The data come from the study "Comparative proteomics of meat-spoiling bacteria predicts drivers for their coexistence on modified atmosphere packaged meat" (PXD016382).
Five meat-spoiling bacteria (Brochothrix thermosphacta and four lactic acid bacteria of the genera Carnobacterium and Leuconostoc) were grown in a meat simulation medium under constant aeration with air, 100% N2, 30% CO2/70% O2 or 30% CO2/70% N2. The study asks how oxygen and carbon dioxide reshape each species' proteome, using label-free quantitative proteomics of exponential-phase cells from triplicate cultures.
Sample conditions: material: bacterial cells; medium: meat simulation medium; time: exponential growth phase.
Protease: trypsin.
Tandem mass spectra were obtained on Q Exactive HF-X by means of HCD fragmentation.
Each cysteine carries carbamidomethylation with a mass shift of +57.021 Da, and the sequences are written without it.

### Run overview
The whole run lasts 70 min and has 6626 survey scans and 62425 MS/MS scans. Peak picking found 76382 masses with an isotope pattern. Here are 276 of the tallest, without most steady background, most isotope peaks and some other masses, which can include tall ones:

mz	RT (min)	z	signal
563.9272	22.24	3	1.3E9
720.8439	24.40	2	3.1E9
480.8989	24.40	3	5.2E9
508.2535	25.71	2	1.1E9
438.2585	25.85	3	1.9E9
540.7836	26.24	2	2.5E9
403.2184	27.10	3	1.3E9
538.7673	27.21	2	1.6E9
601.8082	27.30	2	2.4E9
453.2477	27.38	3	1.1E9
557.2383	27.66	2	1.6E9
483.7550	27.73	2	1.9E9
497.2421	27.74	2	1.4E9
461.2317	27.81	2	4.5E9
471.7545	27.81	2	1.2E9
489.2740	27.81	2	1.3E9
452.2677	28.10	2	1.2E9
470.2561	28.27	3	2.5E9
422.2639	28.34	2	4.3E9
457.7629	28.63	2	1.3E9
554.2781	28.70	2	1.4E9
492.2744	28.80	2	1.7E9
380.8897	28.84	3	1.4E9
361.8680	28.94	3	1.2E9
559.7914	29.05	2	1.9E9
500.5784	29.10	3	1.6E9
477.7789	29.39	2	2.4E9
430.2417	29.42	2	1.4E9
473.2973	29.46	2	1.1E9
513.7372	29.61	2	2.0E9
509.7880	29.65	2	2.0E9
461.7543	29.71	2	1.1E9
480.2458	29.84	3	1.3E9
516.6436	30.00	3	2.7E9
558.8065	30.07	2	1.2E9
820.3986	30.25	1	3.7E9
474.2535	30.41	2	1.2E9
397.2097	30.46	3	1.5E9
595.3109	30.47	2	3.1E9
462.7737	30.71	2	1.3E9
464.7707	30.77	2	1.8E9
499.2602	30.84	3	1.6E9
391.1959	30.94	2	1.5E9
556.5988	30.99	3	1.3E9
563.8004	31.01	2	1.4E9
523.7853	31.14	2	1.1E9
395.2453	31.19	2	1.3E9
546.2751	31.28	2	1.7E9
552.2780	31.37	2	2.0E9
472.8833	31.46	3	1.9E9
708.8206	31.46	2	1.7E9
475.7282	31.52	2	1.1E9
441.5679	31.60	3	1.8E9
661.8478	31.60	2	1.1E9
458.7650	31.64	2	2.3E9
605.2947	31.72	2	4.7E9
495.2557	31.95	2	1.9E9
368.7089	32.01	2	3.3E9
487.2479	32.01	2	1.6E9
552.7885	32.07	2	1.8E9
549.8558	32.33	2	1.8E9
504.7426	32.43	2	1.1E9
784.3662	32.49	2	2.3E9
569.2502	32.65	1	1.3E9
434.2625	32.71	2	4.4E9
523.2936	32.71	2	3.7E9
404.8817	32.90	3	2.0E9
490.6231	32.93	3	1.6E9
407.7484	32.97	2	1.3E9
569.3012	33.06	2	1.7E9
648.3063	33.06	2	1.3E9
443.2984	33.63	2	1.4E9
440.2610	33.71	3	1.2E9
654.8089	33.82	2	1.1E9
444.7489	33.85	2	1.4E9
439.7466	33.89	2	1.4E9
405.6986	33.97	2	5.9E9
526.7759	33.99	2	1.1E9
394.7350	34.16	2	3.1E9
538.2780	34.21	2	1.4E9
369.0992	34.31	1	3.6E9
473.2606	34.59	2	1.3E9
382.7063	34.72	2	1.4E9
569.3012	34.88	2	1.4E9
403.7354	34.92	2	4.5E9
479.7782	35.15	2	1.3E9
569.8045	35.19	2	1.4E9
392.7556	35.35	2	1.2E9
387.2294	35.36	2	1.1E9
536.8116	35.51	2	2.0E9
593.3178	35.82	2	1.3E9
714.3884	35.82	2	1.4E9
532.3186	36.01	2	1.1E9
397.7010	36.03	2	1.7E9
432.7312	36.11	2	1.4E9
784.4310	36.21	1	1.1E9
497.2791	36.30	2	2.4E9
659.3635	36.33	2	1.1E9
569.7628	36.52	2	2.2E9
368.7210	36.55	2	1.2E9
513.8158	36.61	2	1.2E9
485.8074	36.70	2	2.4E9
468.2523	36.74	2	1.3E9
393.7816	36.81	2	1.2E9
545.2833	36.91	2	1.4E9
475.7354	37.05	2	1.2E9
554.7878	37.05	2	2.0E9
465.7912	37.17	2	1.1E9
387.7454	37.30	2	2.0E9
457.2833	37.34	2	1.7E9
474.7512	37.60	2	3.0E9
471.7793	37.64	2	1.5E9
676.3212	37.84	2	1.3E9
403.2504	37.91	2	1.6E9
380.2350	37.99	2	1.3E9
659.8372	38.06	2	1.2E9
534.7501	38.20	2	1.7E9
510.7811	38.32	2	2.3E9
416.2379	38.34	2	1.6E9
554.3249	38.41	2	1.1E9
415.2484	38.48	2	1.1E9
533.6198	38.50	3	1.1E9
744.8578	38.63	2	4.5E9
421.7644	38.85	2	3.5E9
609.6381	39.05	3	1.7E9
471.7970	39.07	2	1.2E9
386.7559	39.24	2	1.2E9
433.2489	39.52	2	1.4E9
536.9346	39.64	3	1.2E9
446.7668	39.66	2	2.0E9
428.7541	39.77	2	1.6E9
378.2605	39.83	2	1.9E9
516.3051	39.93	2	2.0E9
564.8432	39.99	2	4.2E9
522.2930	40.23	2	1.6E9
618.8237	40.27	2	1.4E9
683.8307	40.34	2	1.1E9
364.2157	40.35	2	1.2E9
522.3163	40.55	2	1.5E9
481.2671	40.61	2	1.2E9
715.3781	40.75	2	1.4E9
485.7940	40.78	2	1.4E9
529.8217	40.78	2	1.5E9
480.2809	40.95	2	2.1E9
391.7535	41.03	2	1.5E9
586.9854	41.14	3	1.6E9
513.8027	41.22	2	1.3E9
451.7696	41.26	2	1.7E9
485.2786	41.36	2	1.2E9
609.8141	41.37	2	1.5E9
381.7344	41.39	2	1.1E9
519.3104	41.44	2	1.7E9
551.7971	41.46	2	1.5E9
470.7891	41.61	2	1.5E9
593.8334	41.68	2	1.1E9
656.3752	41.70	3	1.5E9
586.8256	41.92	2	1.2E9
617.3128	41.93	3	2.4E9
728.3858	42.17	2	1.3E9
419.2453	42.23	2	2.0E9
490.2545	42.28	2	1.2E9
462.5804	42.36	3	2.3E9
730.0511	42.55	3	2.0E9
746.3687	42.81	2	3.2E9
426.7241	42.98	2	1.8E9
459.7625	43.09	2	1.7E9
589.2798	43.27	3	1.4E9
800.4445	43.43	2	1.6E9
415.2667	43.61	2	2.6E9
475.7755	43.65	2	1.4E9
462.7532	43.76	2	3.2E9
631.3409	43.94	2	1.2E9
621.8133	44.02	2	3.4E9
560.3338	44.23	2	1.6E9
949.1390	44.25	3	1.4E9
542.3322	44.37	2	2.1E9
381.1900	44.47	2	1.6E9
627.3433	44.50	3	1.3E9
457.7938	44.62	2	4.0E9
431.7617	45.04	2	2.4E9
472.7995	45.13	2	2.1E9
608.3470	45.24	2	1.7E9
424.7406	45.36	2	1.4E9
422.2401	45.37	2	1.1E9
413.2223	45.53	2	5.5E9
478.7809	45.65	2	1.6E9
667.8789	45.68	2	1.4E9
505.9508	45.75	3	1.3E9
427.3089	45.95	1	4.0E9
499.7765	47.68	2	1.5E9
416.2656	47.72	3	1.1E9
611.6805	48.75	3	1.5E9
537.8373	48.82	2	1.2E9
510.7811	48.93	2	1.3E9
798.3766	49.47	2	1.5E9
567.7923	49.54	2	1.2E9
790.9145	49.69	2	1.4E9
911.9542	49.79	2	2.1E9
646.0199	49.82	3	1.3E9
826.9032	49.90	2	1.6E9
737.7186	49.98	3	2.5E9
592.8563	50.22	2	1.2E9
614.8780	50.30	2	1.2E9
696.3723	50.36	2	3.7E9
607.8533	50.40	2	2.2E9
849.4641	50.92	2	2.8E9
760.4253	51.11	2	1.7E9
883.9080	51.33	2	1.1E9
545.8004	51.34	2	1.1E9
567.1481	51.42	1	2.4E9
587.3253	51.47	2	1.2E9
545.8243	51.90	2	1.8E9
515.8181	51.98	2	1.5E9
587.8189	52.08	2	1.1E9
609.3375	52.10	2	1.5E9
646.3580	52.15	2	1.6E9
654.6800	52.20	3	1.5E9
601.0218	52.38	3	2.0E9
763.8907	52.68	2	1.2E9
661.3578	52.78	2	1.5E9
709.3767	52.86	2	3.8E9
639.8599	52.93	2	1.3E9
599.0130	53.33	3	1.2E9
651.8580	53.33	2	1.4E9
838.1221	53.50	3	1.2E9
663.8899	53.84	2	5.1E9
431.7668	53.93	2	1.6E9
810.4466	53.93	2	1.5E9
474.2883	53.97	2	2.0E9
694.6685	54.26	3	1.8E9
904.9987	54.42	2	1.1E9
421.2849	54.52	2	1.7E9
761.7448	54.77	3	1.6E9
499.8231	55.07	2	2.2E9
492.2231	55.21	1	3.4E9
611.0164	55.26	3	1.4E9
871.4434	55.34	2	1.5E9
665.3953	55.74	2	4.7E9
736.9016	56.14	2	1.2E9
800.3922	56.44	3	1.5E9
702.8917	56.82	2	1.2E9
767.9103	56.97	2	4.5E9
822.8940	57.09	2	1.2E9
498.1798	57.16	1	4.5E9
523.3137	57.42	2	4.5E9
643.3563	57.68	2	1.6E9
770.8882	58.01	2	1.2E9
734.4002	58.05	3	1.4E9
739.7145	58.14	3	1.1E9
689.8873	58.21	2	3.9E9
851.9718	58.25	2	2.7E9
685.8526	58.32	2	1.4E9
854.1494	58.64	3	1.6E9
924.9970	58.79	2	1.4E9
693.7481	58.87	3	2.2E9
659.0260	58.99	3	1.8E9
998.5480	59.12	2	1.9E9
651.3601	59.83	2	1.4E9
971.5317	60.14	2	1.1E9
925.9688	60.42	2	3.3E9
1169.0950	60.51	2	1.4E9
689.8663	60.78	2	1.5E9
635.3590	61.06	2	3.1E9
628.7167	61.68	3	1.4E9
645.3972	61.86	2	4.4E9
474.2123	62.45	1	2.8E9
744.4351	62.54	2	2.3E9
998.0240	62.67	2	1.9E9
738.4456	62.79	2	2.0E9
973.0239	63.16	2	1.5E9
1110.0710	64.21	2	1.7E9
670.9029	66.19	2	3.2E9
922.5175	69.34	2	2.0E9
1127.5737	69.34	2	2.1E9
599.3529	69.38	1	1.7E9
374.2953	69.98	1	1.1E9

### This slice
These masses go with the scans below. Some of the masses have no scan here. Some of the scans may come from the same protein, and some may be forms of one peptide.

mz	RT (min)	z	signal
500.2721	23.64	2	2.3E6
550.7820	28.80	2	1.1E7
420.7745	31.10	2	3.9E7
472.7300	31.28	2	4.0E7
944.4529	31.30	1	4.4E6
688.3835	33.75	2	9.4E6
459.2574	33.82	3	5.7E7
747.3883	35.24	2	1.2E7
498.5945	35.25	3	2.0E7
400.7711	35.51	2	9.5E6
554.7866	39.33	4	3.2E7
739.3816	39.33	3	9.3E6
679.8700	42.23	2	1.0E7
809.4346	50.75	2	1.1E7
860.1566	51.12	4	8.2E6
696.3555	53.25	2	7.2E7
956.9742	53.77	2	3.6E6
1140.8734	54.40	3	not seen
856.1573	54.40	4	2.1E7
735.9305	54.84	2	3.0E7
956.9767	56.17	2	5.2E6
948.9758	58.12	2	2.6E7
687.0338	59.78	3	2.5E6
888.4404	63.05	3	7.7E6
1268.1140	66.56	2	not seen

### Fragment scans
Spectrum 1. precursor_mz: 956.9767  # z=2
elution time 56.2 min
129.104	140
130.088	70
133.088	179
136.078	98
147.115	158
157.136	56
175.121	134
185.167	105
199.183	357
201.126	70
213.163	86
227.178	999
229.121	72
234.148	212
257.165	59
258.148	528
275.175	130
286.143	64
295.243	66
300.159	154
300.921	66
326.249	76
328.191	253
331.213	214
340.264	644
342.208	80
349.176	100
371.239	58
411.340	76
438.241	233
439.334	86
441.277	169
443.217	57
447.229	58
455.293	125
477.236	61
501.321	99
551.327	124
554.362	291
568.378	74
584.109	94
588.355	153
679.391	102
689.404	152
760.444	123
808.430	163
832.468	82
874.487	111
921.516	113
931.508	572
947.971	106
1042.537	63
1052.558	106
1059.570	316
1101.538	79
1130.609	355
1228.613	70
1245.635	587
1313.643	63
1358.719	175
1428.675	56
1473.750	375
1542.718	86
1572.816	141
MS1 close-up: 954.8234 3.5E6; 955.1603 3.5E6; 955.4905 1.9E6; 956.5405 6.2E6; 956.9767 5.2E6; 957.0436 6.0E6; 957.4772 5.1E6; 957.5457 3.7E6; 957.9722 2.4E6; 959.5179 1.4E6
Ion assignments: y1 +K 147.115, y2 +Q 275.175, y3 +Y 438.241, y4 +L 551.327, y5 +Q 679.391, y6 +E 808.430, y7 +L 921.516, y8 +M 1052.558, y10 +NM(+15.99) 1313.643, y11 +D 1428.675, y12 +N 1542.718, b3 +SGL 258.148, y1-H2O 129.104, y1-NH3 130.088, y2-H2O 257.165, prec-H2O++ 947.971, Y immonium 136.078
ID: SGLLNDNM(+15.99)MLEQLYQK [0.95]
Protein: Toxic anion resistance protein (RAK27_16020, A0AAW9JZT9)
Likely co-fragmented peptide: ILLVDIDAQGNATSGLGVR/2 at m/z 956.54, with y1 175.121, b2 227.178, y3 331.213, b3 340.264, b4 439.334, y5 501.321, b5 554.362, y6 588.355, y7 689.404, y8 760.444, y9 874.487, y10 931.508, y11 1059.570, y12 1130.609, y13 1245.635, y14 1358.719, y15 1473.750, y16 1572.816

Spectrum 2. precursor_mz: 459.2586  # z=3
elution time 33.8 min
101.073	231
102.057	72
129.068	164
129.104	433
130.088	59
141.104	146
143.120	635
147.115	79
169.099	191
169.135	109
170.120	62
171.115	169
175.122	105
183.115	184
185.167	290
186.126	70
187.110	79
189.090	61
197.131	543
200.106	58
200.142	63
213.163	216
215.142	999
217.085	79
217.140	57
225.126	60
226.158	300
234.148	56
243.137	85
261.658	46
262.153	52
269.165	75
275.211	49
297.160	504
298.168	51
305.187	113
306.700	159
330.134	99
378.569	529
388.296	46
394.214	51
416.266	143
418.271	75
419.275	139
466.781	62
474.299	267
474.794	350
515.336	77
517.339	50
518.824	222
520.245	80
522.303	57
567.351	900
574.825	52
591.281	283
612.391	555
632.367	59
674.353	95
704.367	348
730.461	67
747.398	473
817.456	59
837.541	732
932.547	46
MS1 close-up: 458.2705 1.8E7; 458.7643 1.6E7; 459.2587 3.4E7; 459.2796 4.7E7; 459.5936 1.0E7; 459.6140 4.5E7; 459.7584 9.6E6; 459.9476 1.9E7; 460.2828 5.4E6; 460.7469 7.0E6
Ion assignments: y1 +K 147.115, y2 +K 275.211, y3 +L 388.296, y6 +NDL 730.461, y8 +TT 932.547, y8++ 466.781, y10++ +SE 574.825, y1-H2O 129.104, y1-NH3 130.088, y9-H2O++ 522.303, b3-H2O 297.160, a1 101.073, a2 200.142, E immonium 102.057
ID: QVSETTNDLLKK [0.90]
Protein: Toxic anion resistance protein (RAK27_16020, A0AAW9JZT9)
Likely co-fragmented peptide: EIPAQPKPVIQR/3 at m/z 459.28, with y1 175.122, b2 243.137, y3 416.266, y4 515.336, y5 612.391, y7 837.541

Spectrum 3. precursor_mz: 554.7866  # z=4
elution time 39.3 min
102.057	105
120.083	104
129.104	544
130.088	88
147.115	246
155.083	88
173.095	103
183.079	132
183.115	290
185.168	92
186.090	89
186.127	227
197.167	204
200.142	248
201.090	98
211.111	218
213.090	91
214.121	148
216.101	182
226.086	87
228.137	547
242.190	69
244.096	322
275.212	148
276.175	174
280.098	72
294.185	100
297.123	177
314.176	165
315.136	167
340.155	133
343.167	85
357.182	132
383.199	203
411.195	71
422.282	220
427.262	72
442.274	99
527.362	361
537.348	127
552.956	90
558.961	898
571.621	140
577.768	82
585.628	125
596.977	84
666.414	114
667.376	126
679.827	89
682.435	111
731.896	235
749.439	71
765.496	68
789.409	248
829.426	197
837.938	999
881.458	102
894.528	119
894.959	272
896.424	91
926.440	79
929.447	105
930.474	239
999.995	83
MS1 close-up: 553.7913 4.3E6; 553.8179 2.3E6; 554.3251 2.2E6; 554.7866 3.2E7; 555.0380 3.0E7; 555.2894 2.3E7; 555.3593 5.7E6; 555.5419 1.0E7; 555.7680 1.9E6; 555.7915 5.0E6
Ion assignments: y1 +K 147.115, y2 +K 275.212, y3 +F 422.282, y6 +NNV 749.439, y11++ 667.376, y12++ +E 731.896, y13++ +D 789.409, y14++ +P 837.938, y14+++ 558.961, y15++ +N 894.959, y15+++ 596.977, y16++ +A 930.474, b2 +LN 228.137, b3 +E 357.182, y1-H2O 129.104, y1-NH3 130.088, y14-NH3++ 829.426, b2-NH3 211.111, b3-NH3 340.155, b4-NH3 411.195, a2 200.142, EA-CO internal 173.095, EA-H2O internal 183.079, AN internal 186.090, NV-CO internal 186.127, EA internal 201.090, PD internal 213.090, NV internal 214.121, NE-CO internal 216.101, NE-H2O internal 226.086, NE internal 244.096, FK internal 276.175, NEA-H2O internal 297.123, NEA internal 315.136, E immonium 102.057, F immonium 120.083
ID: LNEANPDELRAEDNNVFKK [0.99]
Protein: Toxic anion resistance protein (RAK27_16020, A0AAW9JZT9)

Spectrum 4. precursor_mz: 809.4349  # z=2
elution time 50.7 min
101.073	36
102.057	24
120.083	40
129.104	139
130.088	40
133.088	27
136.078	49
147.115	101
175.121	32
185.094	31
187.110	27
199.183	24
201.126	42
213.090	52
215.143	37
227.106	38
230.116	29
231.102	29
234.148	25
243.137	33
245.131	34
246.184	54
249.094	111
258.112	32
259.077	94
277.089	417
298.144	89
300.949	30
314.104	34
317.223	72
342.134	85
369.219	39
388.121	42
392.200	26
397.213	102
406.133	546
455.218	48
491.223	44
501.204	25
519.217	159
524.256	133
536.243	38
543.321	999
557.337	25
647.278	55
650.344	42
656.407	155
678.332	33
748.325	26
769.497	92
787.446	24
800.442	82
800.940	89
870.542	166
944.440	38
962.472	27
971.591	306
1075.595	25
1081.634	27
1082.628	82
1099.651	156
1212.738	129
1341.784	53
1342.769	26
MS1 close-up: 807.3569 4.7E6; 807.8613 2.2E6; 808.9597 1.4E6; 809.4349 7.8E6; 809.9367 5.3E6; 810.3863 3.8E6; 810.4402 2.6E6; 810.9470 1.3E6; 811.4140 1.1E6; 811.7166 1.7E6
Ion assignments: y1 +K 147.115, y2 +V 246.184, y3 +A 317.223, y5 +PE 543.321, y6 +I 656.407, y7 +L 769.497, y8 +T 870.542, y9 +T 971.591, y10 +Q 1099.651, y11 +L 1212.738, y12 +E 1341.784, b2 +M(+15.99)E 277.089, b3 +E 406.133, b4 +L 519.217, b5 +Q 647.278, b6 +T 748.325, b8 +TL 962.472, y1-H2O 129.104, y1-NH3 130.088, y10-H2O 1081.634, y10-NH3 1082.628, b2-CH4SO 213.090, b2-H2O 259.077, b3-CH4SO 342.134, b3-H2O 388.121, b4-CH4SO 455.218, b4-H2O 501.204, a2 249.094, a4 491.223, TL internal 215.143, PE internal 227.106, QT internal 230.116, EL internal 243.137, PEA internal 298.144, PEAV internal 397.213, Q immonium 101.073, E immonium 102.057
ID: M(+15.99)EELQTTLIPEAVK [0.99]
Protein: Toxic anion resistance protein (RAK27_16020, A0AAW9JZT9)

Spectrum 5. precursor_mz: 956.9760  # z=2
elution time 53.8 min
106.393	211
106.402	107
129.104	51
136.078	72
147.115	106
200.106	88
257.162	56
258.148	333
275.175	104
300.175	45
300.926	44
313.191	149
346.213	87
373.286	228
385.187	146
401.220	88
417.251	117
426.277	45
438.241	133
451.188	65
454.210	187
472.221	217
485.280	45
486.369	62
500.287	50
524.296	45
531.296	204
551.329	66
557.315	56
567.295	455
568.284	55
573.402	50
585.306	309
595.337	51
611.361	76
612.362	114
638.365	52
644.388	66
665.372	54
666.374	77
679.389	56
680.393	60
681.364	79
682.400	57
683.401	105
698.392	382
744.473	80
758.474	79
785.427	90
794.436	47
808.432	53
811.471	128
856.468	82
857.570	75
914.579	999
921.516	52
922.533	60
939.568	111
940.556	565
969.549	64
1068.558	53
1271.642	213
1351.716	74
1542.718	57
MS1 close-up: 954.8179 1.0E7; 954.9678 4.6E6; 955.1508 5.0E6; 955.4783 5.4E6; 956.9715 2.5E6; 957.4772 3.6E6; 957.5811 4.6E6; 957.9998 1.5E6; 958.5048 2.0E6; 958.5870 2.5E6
Same precursor as scan 1, but 2 min earlier. A modification may sit on another residue here, which would move the fragments between the two sites. The peaks in common include scan 1's y1, y2, y3, y4, y5, y6, y7 and y12.
Ion assignments: y1 +K 147.115, y2 +Q 275.175, y3 +Y 438.241, y4 +L 551.329, y5 +Q 679.389, y6 +E 808.432, y7 +L 921.516, y8 +M(+15.99) 1068.558, y12 1542.718, b3 +SGL 258.148, b5 +LN 485.280, y1-H2O 129.104, y2-H2O 257.162, Y immonium 136.078
ID: SGLLNDNMM(+15.99)LEQLYQK [0.85]; alternatively SGLLNDNM(+15.99)MLEQLYQK [0.05]
The doubt is over which residue is modified.
Protein: Toxic anion resistance protein (RAK27_16020, A0AAW9JZT9)

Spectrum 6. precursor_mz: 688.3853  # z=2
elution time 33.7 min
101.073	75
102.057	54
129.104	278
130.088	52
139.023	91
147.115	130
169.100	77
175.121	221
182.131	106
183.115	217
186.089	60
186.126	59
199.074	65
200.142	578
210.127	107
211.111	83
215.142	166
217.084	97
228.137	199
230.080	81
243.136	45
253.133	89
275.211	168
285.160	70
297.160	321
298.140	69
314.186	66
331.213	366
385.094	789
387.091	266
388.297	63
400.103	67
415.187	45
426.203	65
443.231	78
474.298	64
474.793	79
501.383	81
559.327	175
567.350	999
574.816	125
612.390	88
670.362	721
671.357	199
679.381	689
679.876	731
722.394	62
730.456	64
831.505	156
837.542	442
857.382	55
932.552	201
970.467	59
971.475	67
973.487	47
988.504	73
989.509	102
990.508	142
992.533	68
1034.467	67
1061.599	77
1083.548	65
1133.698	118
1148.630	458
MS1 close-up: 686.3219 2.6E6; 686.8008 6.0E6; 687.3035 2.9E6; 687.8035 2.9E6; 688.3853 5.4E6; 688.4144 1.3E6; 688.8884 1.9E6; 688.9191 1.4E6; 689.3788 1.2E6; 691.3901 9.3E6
Same neutral mass as scan 2, in a different charge state and at about the same time. The peaks in common include that scan's y1, y2, y3, y6, y8 and y10++.
Ion assignments: y1 +K 147.115, y2 +K 275.211, y3 +L 388.297, y4 +L 501.383, y6 +ND 730.456, y7 +T 831.505, y8 +T 932.552, y9 +E 1061.599, y10 +S 1148.630, y10++ 574.816, b2 +QV 228.137, y1-H2O 129.104, y1-NH3 130.088, b2-H2O 210.127, b2-NH3 211.111, b3-H2O 297.160, b3-NH3 298.140, b4-H2O 426.203, b8-H2O 857.382, b9-H2O 970.467, b10-H2O 1083.548, a1 101.073, a2 200.142, prec-H2O++ 679.381, prec-NH3++ 679.876, E immonium 102.057, b9-H2O isotope 971.475
ID: QVSETTNDLLKK [0.99]
Protein: Toxic anion resistance protein (RAK27_16020, A0AAW9JZT9)

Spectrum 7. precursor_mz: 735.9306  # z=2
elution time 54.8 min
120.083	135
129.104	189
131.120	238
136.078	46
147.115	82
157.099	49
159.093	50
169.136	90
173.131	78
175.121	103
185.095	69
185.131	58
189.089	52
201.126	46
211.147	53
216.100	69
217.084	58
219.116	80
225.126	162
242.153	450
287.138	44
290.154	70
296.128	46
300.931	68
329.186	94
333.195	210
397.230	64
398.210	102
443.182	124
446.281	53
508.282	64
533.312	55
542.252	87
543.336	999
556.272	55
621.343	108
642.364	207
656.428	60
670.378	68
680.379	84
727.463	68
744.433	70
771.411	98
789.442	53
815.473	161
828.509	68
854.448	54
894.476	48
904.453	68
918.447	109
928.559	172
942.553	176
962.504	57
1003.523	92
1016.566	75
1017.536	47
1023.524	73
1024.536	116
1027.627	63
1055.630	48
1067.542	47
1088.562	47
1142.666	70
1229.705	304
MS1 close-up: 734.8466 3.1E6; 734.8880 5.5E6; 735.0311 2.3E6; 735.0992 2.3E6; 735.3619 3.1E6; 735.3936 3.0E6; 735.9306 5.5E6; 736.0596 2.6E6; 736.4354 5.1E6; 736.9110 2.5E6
Ion assignments: y1 +K 147.115, y2 +W 333.195, y3 +L 446.281, y4 +P 543.336, y5 +I 656.428, y6 +A 727.463, y7 +T 828.509, y8 +N 942.553, y9 +I 1055.630, y10 +S 1142.666, y11 +S 1229.705, b2 +IQ 242.153, b3 +S 329.186, y1-H2O 129.104, y12-H2O++ 670.378, b2-NH3 225.126, b4-H2O 398.210, SI-CO internal 173.131, AI internal 185.131, SI internal 201.126, IP internal 211.147, QS internal 216.100, NTA internal 287.138, PLW internal 397.230, W immonium 159.093
ID: IQSSINTAIPLWK [0.99]
Protein: Toxic anion resistance protein (RAK27_16020, A0AAW9JZT9)

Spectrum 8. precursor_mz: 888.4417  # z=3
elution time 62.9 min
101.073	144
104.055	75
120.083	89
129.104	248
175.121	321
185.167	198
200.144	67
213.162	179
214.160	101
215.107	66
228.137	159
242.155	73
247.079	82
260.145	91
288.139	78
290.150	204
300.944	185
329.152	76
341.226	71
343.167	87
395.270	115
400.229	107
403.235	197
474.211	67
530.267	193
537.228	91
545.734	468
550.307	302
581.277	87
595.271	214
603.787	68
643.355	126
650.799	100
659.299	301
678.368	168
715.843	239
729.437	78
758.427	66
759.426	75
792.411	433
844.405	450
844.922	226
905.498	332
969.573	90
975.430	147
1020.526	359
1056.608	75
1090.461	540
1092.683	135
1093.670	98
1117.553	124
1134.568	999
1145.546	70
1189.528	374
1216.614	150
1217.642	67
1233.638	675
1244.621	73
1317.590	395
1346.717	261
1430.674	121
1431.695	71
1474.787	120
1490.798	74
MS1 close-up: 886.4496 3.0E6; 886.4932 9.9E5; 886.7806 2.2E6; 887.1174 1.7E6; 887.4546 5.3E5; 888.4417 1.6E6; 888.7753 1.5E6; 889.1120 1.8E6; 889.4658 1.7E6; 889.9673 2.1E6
Ion assignments: y1 +R 175.121, y2 +D 290.150, y3 +L 403.235, y4 +F 550.307, y5 +Q 678.368, y6 +N 792.411, y7 +L 905.498, y8 +D 1020.526, y9 +N 1134.568, y10 +V 1233.638, y11 +I 1346.717, y12 +Q 1474.787, b2 +KA 200.144, b4 +EA 400.229, b9 975.430, b10 +D 1090.461, b10++ 545.734, b11 +V 1189.528, b11++ 595.271, b12 +Q 1317.590, b12++ 659.299, b13 +I 1430.674, b13++ 715.843, y9-NH3 1117.553, y10-NH3 1216.614, IV-CO internal 185.167, IV internal 213.162, DV internal 215.107, VQ internal 228.137, QI internal 242.155, MD internal 247.079, VND internal 329.152, VQI internal 341.226, DVQ internal 343.167, QMDV internal 474.211, Q immonium 101.073, M immonium 104.055, F immonium 120.083
ID: KAEASNDQMDVQIVNDLNQFLDR [0.99]
Protein: Toxic anion resistance protein (RAK27_16020, A0AAW9JZT9)

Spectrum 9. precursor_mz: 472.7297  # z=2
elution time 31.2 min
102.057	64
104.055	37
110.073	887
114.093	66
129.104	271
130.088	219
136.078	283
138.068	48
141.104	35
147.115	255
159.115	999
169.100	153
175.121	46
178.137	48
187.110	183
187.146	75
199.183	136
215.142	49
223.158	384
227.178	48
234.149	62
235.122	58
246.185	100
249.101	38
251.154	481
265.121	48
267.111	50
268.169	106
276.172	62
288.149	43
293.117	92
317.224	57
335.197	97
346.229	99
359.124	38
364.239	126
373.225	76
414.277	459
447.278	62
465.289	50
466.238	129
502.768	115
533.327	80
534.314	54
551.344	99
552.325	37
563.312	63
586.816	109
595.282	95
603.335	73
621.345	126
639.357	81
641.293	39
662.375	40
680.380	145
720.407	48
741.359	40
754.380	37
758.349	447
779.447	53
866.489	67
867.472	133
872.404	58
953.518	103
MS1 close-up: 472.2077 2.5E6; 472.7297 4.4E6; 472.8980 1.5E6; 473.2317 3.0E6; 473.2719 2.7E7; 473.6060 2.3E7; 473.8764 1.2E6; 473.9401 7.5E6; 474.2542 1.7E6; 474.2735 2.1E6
Ion assignments: y1 +K 147.115, y2 +S 234.149, y3 +T 335.197, y4 +M 466.238, y5 +E 595.282, y6 +Y 758.349, b2 +SV 187.110, y1-H2O 129.104, y1-NH3 130.088, b2-H2O 169.100, a2 159.115, E immonium 102.057, M immonium 104.055, Y immonium 136.078
ID: SVYEMTSK [0.99]
Protein: Toxic anion resistance protein (RAK27_16020, A0AAW9JZT9)
Likely co-fragmented peptide: HLITSSVEHPAVK/3 at m/z 473.27, with y2 246.185, b2 251.154, y3 317.224, b3 364.239, y4 414.277, b4 465.289, b5 552.325, b6 639.357, y6 680.380, y7 779.447, y8 866.489, b8 867.472, y9 953.518

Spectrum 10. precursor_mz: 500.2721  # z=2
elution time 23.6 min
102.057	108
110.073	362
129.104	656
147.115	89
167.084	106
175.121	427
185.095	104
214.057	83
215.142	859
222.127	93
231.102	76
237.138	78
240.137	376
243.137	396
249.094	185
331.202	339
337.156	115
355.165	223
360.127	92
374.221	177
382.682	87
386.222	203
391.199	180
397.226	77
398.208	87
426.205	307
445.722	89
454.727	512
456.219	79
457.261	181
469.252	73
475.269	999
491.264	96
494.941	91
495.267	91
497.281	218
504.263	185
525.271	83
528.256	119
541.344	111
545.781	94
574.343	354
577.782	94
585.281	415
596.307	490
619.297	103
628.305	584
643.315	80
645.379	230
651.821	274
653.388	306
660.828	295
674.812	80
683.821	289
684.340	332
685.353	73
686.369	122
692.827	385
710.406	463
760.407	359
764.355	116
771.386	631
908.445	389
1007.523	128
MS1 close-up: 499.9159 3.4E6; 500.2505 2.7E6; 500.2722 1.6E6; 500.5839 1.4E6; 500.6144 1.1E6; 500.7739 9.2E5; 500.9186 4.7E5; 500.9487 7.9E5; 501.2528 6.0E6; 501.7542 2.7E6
Ion assignments: y1 +R 175.121, y3 +AQ 374.221, y4 +T 475.269, y5 +V 574.343, y6 +A 645.379, y7 +D 760.407, b2 +(-17.03)-QK 240.137, b3 +D 355.165, b4 +A 426.205, b5 +V 525.271, y4-H2O 457.261, b2-H2O 222.127, b3-H2O 337.156, a4 398.208, a5 497.281, prec-H2O++ 491.264
ID: (-17.03)-QKDAVTAQR [0.99]
Protein: Toxic anion resistance protein (RAK27_16020, A0AAW9JZT9)
Likely co-fragmented peptide: IETM(+15.99)VHSVGHSER/3 at m/z 499.92, with b2 243.137, y3 391.199, y4 528.256, y5 585.281, y7 771.386, y8 908.445, y9 1007.523

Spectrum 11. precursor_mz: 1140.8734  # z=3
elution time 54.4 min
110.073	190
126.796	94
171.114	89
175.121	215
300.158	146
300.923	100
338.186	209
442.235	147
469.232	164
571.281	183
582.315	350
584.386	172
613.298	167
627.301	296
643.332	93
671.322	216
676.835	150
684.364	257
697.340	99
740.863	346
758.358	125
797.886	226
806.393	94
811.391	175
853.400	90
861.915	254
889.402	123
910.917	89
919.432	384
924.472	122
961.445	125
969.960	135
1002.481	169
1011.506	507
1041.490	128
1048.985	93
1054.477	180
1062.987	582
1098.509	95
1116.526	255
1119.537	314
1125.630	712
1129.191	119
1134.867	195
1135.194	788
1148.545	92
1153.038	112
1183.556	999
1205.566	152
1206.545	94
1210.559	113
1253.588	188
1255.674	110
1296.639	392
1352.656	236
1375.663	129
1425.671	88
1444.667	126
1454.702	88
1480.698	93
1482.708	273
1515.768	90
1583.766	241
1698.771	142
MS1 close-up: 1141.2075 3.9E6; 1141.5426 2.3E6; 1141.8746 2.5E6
Ion assignments: y1 +R 175.121, y2 +Y 338.186, y3 +M 469.232, y4 +L 582.315, y5 +D 697.340, y6 +N 811.391, y7 +L 924.472, y8 +S 1011.506, y10 +GD 1183.556, y11 +I 1296.639, y12 +E 1425.671, y13 +G 1482.708, y14 +T 1583.766, y15 +D 1698.771, y20++ 1153.038, y24++ 1375.663, b2 +LG 171.114, b3 +E 300.158, b6 +FSH 671.322, b7 +S 758.358, b8 +M 889.402, b9 +L 1002.481, b10 +N 1116.526, b11 +H 1253.588, b11++ 627.301, b12 +V 1352.656, b12++ 676.835, b13 +Q 1480.698, b13++ 740.863, b14++ +N 797.886, b15++ +Q 861.915, b16++ +D 919.432, b17++ +T 969.960, b19++ +GE 1062.987, b20++ +I 1119.537, b22++ +GD 1205.566, b10-H2O 1098.509, b15-NH3++ 853.400, b16-NH3++ 910.917, b17-NH3++ 961.445, b19-NH3++ 1054.477, a6 643.332, prec-H2O+++ 1134.867, prec-NH3+++ 1135.194, H immonium 110.073
ID: LGEFSHSMLNHVQNQDTGEIGDSLNDLMYR [0.99]
Protein: Toxic anion resistance protein (RAK27_16020, A0AAW9JZT9)

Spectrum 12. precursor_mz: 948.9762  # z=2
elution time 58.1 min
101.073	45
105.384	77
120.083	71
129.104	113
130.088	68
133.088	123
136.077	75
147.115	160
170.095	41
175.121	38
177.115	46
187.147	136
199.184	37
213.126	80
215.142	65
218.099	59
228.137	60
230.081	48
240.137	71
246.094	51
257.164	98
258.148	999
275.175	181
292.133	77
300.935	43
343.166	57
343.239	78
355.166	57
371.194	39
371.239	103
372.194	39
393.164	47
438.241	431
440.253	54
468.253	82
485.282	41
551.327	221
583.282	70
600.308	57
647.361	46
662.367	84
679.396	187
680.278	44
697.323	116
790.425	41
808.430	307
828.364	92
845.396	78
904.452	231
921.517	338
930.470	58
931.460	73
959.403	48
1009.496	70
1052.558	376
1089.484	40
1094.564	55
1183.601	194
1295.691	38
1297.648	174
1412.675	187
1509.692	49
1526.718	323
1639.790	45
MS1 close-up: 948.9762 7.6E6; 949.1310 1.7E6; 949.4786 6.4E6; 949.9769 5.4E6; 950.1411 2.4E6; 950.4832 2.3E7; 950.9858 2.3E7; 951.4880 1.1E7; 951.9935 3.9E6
Against scan 5, the neutral mass is about 16.00 Da lighter. Recurring here: scan 5's b3, b5, y1, y2, y3, y4, y6 and y7. Moved by the same mass: scan 5's y8 to 1052.558, y12 to 1526.718.
Ion assignments: y1 +K 147.115, y2 +Q 275.175, y3 +Y 438.241, y4 +L 551.327, y6 +EQ 808.430, y7 +L 921.517, y8 +M 1052.558, y9 +M 1183.601, y10 +N 1297.648, y11 +D 1412.675, y12 +N 1526.718, y13 +L 1639.790, b3 +SGL 258.148, b5 +LN 485.282, b6 +D 600.308, b8 +NM 845.396, y1-H2O 129.104, y1-NH3 130.088, y2-H2O 257.164, y6-H2O 790.425, y12-NH3 1509.692, b3-H2O 240.137, b5-NH3 468.253, b6-NH3 583.282, b7-NH3 697.323, b8-NH3 828.364, b9-NH3 959.403, NM-CO internal 218.099, LN internal 228.137, ND internal 230.081, NM internal 246.094, YQ internal 292.133, LND internal 343.166, Q immonium 101.073, Y immonium 136.077
ID: SGLLNDNMMLEQLYQK [0.99]
Protein: Toxic anion resistance protein (RAK27_16020, A0AAW9JZT9)

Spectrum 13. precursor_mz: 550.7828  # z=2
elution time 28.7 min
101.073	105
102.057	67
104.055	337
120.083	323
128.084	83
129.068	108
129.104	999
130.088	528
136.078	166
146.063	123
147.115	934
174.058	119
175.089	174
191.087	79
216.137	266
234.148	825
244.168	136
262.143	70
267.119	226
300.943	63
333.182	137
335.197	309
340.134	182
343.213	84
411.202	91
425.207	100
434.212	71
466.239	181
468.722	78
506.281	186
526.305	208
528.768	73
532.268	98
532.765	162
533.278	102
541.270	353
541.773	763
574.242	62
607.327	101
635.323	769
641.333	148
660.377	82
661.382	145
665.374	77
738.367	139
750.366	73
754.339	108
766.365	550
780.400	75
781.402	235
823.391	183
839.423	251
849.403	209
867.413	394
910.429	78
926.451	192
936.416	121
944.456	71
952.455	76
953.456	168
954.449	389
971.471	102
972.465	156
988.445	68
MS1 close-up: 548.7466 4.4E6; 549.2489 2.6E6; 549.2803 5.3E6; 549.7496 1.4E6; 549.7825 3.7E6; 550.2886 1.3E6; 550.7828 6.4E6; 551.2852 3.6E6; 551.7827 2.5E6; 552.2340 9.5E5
Against scan 9, the neutral mass is about 156.11 Da heavier. Shared peaks include scan 9's y1, y2, y3 and y4. Shifted by that mass: that scan's b2 to 343.213 (b3 here).
Ion assignments: y1 +K 147.115, y2 +S 234.148, y3 +T 335.197, y4 +M 466.239, y8 944.456, b3 +RSV 343.213, b4 +Y 506.281, b5 +E 635.323, b6 +M 766.365, b7 +T 867.413, b7++ 434.212, b8 +S 954.449, y1-H2O 129.104, y1-NH3 130.088, y2-H2O 216.137, b7-H2O 849.403, b7-H2O++ 425.207, b8-H2O++ 468.722, a5 607.327, a6 738.367, a7 839.423, a8 926.451, prec-H2O++ 541.773, E immonium 102.057, M immonium 104.055, Y immonium 136.078
ID: RSVYEMTSK [0.99]
Protein: Toxic anion resistance protein (RAK27_16020, A0AAW9JZT9)

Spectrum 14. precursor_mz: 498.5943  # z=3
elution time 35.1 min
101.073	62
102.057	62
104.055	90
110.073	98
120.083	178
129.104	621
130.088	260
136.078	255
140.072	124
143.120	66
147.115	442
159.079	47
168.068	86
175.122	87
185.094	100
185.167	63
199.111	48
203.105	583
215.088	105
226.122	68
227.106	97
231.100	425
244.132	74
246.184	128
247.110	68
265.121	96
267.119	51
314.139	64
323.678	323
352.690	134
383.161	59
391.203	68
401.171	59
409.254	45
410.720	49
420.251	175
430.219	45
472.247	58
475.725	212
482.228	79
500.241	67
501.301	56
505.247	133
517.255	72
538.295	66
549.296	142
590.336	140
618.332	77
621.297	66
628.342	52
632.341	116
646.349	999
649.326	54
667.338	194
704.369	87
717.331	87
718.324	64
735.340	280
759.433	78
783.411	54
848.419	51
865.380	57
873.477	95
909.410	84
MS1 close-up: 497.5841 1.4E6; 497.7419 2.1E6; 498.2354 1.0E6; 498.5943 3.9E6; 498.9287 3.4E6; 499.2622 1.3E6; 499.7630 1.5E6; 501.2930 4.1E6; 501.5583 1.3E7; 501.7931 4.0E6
Ion assignments: y1 +K 147.115, y2 +V 246.184, y4 +SS 420.251, y5 +E 549.296, y6 +P 646.349, y6++ 323.678, y7 +I 759.433, y8 +N 873.477, y11++ +FDK 632.341, b2 +TE 231.100, b5 +FDK 621.297, b6 +N 735.340, b7 +I 848.419, y1-H2O 129.104, y1-NH3 130.088, y6-H2O 628.342, b6-H2O 717.331, a2 203.105, PE-CO internal 199.111, PE internal 227.106, DK internal 244.132, PES internal 314.139, FDK internal 391.203, PESS internal 401.171, PESSV internal 500.241, FDKN internal 505.247, E immonium 102.057, F immonium 120.083
ID: TEFDKNIPESSVK [0.99]
Protein: Toxic anion resistance protein (RAK27_16020, A0AAW9JZT9)

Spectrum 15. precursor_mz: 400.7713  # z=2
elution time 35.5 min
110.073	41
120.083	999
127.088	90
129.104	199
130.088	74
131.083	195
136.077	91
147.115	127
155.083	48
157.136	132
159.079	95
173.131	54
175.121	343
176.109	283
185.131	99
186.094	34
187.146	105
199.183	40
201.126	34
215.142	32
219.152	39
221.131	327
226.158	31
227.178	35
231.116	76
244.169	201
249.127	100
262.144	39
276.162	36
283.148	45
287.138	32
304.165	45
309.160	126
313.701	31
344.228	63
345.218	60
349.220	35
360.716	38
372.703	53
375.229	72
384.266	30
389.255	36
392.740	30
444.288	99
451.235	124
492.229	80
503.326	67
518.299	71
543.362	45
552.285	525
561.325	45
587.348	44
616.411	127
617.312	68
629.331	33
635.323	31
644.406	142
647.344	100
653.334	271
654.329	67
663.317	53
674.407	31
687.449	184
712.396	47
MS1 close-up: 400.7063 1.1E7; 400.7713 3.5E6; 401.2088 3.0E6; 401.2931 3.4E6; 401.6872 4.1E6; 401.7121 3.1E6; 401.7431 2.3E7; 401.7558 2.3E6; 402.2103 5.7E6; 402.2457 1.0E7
Ion assignments: y1 +K 147.115, y2 +D 262.144, y3 +L 375.229, y4 +K 503.326, y5 +I 616.411, y6 +A 687.449, y6++ 344.228, b2 +IA 185.131, y1-H2O 129.104, y1-NH3 130.088, a2 157.136
ID: IAIKLDK [0.90]
Protein: Toxic anion resistance protein (RAK27_16020, A0AAW9JZT9)

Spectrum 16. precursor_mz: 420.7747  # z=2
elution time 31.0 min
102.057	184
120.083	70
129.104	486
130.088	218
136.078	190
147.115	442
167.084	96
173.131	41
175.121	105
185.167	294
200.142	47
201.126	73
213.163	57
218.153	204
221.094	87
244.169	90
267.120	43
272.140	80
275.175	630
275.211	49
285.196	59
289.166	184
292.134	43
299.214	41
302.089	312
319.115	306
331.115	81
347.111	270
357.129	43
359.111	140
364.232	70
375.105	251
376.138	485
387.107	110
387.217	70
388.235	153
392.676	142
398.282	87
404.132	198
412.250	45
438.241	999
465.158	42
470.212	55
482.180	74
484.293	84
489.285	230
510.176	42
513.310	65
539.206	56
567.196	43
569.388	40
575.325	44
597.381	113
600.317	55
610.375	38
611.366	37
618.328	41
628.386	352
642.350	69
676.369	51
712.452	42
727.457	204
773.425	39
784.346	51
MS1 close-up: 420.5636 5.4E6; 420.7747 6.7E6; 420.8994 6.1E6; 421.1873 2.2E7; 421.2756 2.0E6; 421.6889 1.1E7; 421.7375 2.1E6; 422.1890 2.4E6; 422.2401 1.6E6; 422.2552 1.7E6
Ion assignments: y1 +K 147.115, y2 +P 244.169, y5 +DRL 628.386, y6 +V 727.457, y6++ 364.232, b2 +LV 213.163, b4 +DR 484.293, b5 +L 597.381, y1-H2O 129.104, y1-NH3 130.088, y5-H2O 610.375, y5-NH3 611.366, a2 185.167, a5 569.388
ID: LVDRLPK [0.98]
Protein: Toxic anion resistance protein (RAK27_16020, A0AAW9JZT9)
Likely co-fragmented peptide: KGLVDEETVNR/3 at m/z 420.56, with y1 175.121, y2 289.166, b3 299.214, y3 388.235, b4 398.282, y4 489.285, b5 513.310, y5 618.328, b6 642.350

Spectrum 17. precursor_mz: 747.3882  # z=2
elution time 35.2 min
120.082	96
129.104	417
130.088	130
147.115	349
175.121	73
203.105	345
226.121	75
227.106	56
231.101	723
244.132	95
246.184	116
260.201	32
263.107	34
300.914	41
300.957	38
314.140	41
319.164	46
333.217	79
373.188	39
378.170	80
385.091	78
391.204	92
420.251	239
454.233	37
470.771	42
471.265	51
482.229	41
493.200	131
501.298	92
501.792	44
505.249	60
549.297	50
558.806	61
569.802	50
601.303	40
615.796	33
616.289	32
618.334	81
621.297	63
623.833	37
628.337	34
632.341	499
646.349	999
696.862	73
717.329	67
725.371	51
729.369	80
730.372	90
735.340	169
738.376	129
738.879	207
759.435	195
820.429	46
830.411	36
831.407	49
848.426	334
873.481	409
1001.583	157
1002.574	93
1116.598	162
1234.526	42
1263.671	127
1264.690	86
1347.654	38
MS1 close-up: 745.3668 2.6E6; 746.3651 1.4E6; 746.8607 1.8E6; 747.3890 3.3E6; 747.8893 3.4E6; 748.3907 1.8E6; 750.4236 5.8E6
Same neutral mass as scan 14, at another charge and at about the same time. Recurring here: scan 14's y1, y2, y4, y5, y6, y7, y8 and y11++.
Ion assignments: y1 +K 147.115, y2 +V 246.184, y3 +S 333.217, y4 +S 420.251, y5 +E 549.297, y6 +P 646.349, y7 +I 759.435, y8 +N 873.481, y9 +K 1001.583, y10 +D 1116.598, y10++ 558.806, y11 +F 1263.671, y11++ 632.341, y12++ +E 696.862, b2 +TE 231.101, b3 +F 378.170, b4 +D 493.200, b5 +K 621.297, b6 +N 735.340, b7 +I 848.426, b12 1347.654, y1-H2O 129.104, y1-NH3 130.088, y6-H2O 628.337, y11-NH3++ 623.833, b6-H2O 717.329, b7-H2O 830.411, b11-H2O++ 615.796, b11-NH3++ 616.289, a2 203.105, a7 820.429, prec-H2O++ 738.376, prec-NH3++ 738.879, PE internal 227.106, DK internal 244.132, FD internal 263.107, PES internal 314.140, FDK internal 391.204, NIPE internal 454.233, DKNI internal 471.265, FDKN internal 505.249, F immonium 120.082
ID: TEFDKNIPESSVK [0.99]
Protein: Toxic anion resistance protein (RAK27_16020, A0AAW9JZT9)

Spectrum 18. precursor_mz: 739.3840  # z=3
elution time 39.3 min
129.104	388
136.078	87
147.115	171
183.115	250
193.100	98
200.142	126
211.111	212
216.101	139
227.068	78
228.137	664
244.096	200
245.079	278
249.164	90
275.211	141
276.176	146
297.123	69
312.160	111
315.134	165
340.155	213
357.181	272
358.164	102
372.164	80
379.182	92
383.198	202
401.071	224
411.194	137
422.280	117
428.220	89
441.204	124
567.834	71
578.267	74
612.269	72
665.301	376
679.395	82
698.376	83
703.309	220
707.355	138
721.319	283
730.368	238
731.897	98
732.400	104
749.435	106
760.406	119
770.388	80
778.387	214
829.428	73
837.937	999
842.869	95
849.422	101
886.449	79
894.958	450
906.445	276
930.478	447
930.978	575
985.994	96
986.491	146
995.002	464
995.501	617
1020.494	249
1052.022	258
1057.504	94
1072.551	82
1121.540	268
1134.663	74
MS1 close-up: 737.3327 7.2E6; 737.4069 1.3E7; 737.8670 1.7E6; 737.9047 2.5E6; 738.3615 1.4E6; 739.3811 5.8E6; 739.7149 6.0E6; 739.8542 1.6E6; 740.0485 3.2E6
Same neutral mass as scan 3, at another charge and at about the same time. Shared peaks include that scan's y1, y2, y3, y6, y12++, y14++, y15++ and y16++.
Ion assignments: y1 +K 147.115, y2 +K 275.211, y3 +F 422.280, y6 +NNV 749.435, y12++ 731.897, y14++ +PD 837.937, y15++ +N 894.958, y16++ +A 930.478, y17++ +E 995.002, y18++ +N 1052.022, b2 +LN 228.137, b3 +E 357.181, b4 +A 428.220, y1-H2O 129.104, y14-NH3++ 829.428, y15-NH3++ 886.449, y17-H2O++ 985.994, y17-NH3++ 986.491, b2-NH3 211.111, b3-NH3 340.155, b4-NH3 411.194, a2 200.142, NE-CO internal 216.101, NE internal 244.096, FK internal 276.176, NEA-H2O internal 297.123, NEA internal 315.134, y12++ isotope 732.400, y16++ isotope 930.978, y17++ isotope 995.501
ID: LNEANPDELRAEDNNVFKK [0.90]
Protein: Toxic anion resistance protein (RAK27_16020, A0AAW9JZT9)
Likely co-fragmented peptide: EDITNGAISMNGEK/2 at m/z 739.85, with b2 245.079, b3 358.164, y5 578.267, y6 665.301, y7 778.387, y8 849.422, y9 906.445, y10 1020.494, y11 1121.540

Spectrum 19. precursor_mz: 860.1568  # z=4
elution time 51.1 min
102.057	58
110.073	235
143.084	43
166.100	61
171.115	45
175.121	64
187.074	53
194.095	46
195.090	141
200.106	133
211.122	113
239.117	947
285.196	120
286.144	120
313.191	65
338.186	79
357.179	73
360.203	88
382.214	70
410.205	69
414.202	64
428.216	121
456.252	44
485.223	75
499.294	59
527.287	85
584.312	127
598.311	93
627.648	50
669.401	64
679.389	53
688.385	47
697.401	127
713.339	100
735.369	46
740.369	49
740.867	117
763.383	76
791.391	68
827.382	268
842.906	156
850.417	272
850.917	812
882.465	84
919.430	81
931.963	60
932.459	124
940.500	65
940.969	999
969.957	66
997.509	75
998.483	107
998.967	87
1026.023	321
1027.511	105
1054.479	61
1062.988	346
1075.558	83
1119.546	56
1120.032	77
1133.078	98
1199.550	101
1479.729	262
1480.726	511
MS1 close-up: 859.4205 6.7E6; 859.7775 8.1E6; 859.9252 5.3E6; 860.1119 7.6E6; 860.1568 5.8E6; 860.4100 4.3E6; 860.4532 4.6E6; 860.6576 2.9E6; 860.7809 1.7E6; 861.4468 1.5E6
Ion assignments: y1 +R 175.121, y2 +Y 338.186, y3 +M(+15.99) 485.223, y4 +L 598.311, y5 +D 713.339, y6 +N 827.382, y8 +SL 1027.511, y10 +GD 1199.550, b2 +LG 171.115, b13 1480.726, b13++ 740.867, b16++ +NQD 919.430, b17++ +T 969.957, b19++ +GE 1062.988, y6-CH4SO 763.383, b19-NH3++ 1054.479, IGD internal 286.144, GEIG internal 357.179, LNDL internal 456.252, E immonium 102.057, H immonium 110.073
ID: LGEFSHSMLNHVQNQDTGEIGDSLNDLM(+15.99)YR as its M+1 isotope [0.90]
Protein: Toxic anion resistance protein (RAK27_16020, A0AAW9JZT9)

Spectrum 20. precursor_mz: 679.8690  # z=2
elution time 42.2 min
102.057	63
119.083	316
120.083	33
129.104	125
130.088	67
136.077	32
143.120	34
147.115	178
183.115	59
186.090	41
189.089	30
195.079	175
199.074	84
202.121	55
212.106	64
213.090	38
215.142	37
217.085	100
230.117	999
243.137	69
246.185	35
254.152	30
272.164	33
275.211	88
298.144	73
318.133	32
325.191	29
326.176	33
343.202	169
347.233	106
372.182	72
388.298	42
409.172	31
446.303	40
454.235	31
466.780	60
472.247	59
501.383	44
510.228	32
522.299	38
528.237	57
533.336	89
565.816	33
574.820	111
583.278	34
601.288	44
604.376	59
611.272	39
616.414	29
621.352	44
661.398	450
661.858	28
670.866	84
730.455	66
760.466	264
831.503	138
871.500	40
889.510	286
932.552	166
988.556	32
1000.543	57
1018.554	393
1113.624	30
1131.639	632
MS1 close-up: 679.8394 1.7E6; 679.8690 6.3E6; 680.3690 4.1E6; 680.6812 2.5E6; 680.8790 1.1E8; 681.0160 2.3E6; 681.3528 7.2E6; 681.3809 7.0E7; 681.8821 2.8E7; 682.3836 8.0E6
Relative to scan 2, this peptide measures about 17.03 Da lighter. The peaks in common include that scan's y1, y2, y3, y6, y8, y8++ and y10++.
Ion assignments: y1 +K 147.115, y2 +K 275.211, y3 +L 388.298, y4 +L 501.383, y5 +D 616.414, y6 +N 730.455, y7 +T 831.503, y8 +T 932.552, y8++ 466.780, y10++ +SE 574.820, b3 +(-17.03)-QVS 298.144, b5 +ET 528.237, y1-H2O 129.104, y1-NH3 130.088, y9-H2O++ 522.299, y10-H2O++ 565.816, b5-H2O 510.228, b6-H2O 611.272, a2 183.115, prec-H2O++ 670.866, SET internal 318.133, E immonium 102.057
ID: (-17.03)-QVSETTNDLLKK [0.99]
Protein: Toxic anion resistance protein (RAK27_16020, A0AAW9JZT9)

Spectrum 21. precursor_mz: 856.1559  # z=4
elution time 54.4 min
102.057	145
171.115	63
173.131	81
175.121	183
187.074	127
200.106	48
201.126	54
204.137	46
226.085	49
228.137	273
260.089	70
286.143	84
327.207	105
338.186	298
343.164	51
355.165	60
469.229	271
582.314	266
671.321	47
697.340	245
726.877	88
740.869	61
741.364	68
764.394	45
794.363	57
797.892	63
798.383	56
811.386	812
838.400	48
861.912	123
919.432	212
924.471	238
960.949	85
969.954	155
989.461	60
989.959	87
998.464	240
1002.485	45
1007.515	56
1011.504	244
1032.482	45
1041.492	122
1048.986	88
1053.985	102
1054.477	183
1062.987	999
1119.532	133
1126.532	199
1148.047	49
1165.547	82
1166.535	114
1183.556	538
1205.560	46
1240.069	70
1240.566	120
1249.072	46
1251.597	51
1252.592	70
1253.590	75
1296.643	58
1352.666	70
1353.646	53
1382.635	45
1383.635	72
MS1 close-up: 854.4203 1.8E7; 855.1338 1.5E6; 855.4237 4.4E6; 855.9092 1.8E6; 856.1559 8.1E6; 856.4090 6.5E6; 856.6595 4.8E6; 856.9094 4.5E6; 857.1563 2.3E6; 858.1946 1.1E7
Ion assignments: y1 +R 175.121, y2 +Y 338.186, y3 +M 469.229, y4 +L 582.314, y5 +D 697.340, y6 +N 811.386, y7 +L 924.471, y8 +S 1011.504, y9 +D 1126.532, y10 +G 1183.556, y11 +I 1296.643, b2 +LG 171.115, b6 671.321, b9 +SML 1002.485, b11 +NH 1253.590, b12 +V 1352.666, b13++ +Q 740.869, b14++ +N 797.892, b15++ +Q 861.912, b16++ +D 919.432, b17++ +T 969.954, b18++ +G 998.464, b19++ +E 1062.987, b20++ +I 1119.532, b21++ +G 1148.047, b22++ +D 1205.560, b23++ +S 1249.072, y6-NH3 794.363, y10-H2O 1165.547, y10-NH3 1166.535, b17-H2O++ 960.949, b18-H2O++ 989.461, b18-NH3++ 989.959, b19-H2O++ 1053.985, b19-NH3++ 1054.477, b23-H2O++ 1240.069, b23-NH3++ 1240.566, SL-CO internal 173.131, GE internal 187.074, SL internal 201.126, LN internal 228.137, GDS internal 260.089, IGD internal 286.143, LND internal 343.164, E immonium 102.057, b13++ isotope 741.364
ID: LGEFSHSMLNHVQNQDTGEIGDSLNDLMYR as its M+1 isotope [0.99]
Protein: Toxic anion resistance protein (RAK27_16020, A0AAW9JZT9)

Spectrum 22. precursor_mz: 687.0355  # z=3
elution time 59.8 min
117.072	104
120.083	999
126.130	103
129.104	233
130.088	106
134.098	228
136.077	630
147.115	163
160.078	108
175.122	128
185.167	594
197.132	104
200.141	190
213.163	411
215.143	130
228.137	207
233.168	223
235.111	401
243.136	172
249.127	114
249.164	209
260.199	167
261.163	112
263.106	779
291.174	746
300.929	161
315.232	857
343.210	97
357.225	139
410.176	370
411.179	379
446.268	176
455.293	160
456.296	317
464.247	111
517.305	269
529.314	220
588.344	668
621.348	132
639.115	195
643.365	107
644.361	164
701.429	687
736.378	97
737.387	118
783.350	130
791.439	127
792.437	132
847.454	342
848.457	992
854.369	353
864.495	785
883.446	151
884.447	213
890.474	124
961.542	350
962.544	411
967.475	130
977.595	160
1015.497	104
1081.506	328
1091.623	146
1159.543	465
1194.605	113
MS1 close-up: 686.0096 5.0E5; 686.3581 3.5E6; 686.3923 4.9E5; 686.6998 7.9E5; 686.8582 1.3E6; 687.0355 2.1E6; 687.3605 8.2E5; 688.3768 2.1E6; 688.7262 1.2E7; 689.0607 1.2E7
Ion assignments: y1 +K 147.115, y2 +L 260.199, y4 +GE 446.268, y5 +A 517.305, y6 +A 588.344, y7 +I 701.429, y8 +Y 864.495, y10 +NI 1091.623, b9 1081.506, b10 +I 1194.605, y1-H2O 129.104, y1-NH3 130.088, F immonium 120.083, Y immonium 136.077
ID: NKDYFDALNIYIAAGELK as its M+1 isotope [0.99]
Protein: Toxic anion resistance protein (RAK27_16020, A0AAW9JZT9)

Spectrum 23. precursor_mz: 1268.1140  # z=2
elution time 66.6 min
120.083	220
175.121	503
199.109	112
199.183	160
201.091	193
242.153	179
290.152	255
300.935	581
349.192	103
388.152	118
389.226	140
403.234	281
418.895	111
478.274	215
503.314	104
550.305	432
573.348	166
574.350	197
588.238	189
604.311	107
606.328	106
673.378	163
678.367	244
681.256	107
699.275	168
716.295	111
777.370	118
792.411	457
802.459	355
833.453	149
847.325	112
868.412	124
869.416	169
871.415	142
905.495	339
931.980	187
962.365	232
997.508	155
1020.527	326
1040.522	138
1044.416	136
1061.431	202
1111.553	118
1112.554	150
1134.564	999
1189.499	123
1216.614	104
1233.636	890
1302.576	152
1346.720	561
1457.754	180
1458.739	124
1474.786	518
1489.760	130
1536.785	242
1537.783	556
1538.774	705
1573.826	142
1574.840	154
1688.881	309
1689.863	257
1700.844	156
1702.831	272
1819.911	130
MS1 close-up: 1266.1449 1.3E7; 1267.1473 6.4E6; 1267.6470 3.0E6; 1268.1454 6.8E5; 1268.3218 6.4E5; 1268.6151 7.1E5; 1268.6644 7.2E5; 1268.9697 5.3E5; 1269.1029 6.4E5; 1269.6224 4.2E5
Against scan 8, this peptide measures about 128.09 Da lighter. Recurring here: that scan's y5, y6, y7, y8, y9, y10, y11 and y12. Shifted by that mass: scan 8's b9 to 847.325 (b8 here), b10 to 962.365 (b9 here), b11 to 1061.431 (b10 here), b12 to 1189.499 (b11 here), b13 to 1302.576 (b12 here).
Ion assignments: y1 +R 175.121, y2 +D 290.152, y3 +L 403.234, y4 +F 550.305, y5 +Q 678.367, y6 +N 792.411, y7 +L 905.495, y8 +D 1020.527, y9 +N 1134.564, y10 +V 1233.636, y11 +I 1346.720, y12 +Q 1474.786, y14 +DV 1688.881, y15 +M 1819.911, b2 +AE 201.091, b6 588.238, b7 +Q 716.295, b8 +M 847.325, b9 +D 962.365, b10 +V 1061.431, b11 +Q 1189.499, b12 +I 1302.576, y10-NH3 1216.614, y12-NH3 1457.754, b7-NH3 699.275, b10-NH3 1044.416, QI internal 242.153, ASND internal 388.152, QFL internal 389.226, F immonium 120.083
ID: AEASNDQMDVQIVNDLNQFLDR [0.99]
Protein: Toxic anion resistance protein (RAK27_16020, A0AAW9JZT9)

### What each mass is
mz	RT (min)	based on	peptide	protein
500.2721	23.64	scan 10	(-17.03)-QKDAVTAQR	Toxic anion resistance protein (A0AAW9JZT9)
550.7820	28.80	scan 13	RSVYEMTSK	Toxic anion resistance protein (A0AAW9JZT9)
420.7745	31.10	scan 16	LVDRLPK	Toxic anion resistance protein (A0AAW9JZT9)
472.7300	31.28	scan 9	SVYEMTSK	Toxic anion resistance protein (A0AAW9JZT9)
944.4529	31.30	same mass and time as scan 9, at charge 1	SVYEMTSK	Toxic anion resistance protein (A0AAW9JZT9)
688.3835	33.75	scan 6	QVSETTNDLLKK	Toxic anion resistance protein (A0AAW9JZT9)
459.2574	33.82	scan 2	QVSETTNDLLKK	Toxic anion resistance protein (A0AAW9JZT9)
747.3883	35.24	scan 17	TEFDKNIPESSVK	Toxic anion resistance protein (A0AAW9JZT9)
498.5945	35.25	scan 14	TEFDKNIPESSVK	Toxic anion resistance protein (A0AAW9JZT9)
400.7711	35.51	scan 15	IAIKLDK	Toxic anion resistance protein (A0AAW9JZT9)
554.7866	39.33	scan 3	LNEANPDELRAEDNNVFKK	Toxic anion resistance protein (A0AAW9JZT9)
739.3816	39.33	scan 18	LNEANPDELRAEDNNVFKK	Toxic anion resistance protein (A0AAW9JZT9)
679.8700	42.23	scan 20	(-17.03)-QVSETTNDLLKK	Toxic anion resistance protein (A0AAW9JZT9)
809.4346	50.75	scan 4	M(+15.99)EELQTTLIPEAVK	Toxic anion resistance protein (A0AAW9JZT9)
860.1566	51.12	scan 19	LGEFSHSMLNHVQNQDTGEIGDSLNDLM(+15.99)YR as its M+1 isotope	Toxic anion resistance protein (A0AAW9JZT9)
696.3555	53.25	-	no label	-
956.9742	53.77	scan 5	SGLLNDNMM(+15.99)LEQLYQK (site uncertain)	Toxic anion resistance protein (A0AAW9JZT9)
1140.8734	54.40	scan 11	LGEFSHSMLNHVQNQDTGEIGDSLNDLMYR	Toxic anion resistance protein (A0AAW9JZT9)
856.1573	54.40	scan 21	LGEFSHSMLNHVQNQDTGEIGDSLNDLMYR as its M+1 isotope	Toxic anion resistance protein (A0AAW9JZT9)
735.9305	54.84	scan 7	IQSSINTAIPLWK	Toxic anion resistance protein (A0AAW9JZT9)
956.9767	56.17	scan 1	SGLLNDNM(+15.99)MLEQLYQK	Toxic anion resistance protein (A0AAW9JZT9)
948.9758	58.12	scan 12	SGLLNDNMMLEQLYQK	Toxic anion resistance protein (A0AAW9JZT9)
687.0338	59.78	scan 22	NKDYFDALNIYIAAGELK as its M+1 isotope	Toxic anion resistance protein (A0AAW9JZT9)
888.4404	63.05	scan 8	KAEASNDQMDVQIVNDLNQFLDR	Toxic anion resistance protein (A0AAW9JZT9)
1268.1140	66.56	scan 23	AEASNDQMDVQIVNDLNQFLDR	Toxic anion resistance protein (A0AAW9JZT9)

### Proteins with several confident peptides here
- Scans 1, 2, 3, 4, 5, 6, 7, 8, 9, 10, 11, 12, 13, 14, 15, 16, 17, 18, 19, 20, 21, 22 and 23: 15 peptides of Toxic anion resistance protein (RAK27_16020, A0AAW9JZT9). These scans cover residues 2-14, 55-61, 93-141, 148-156, 167-173, 176-246, 282-294 and 306-326 of its 408 residues.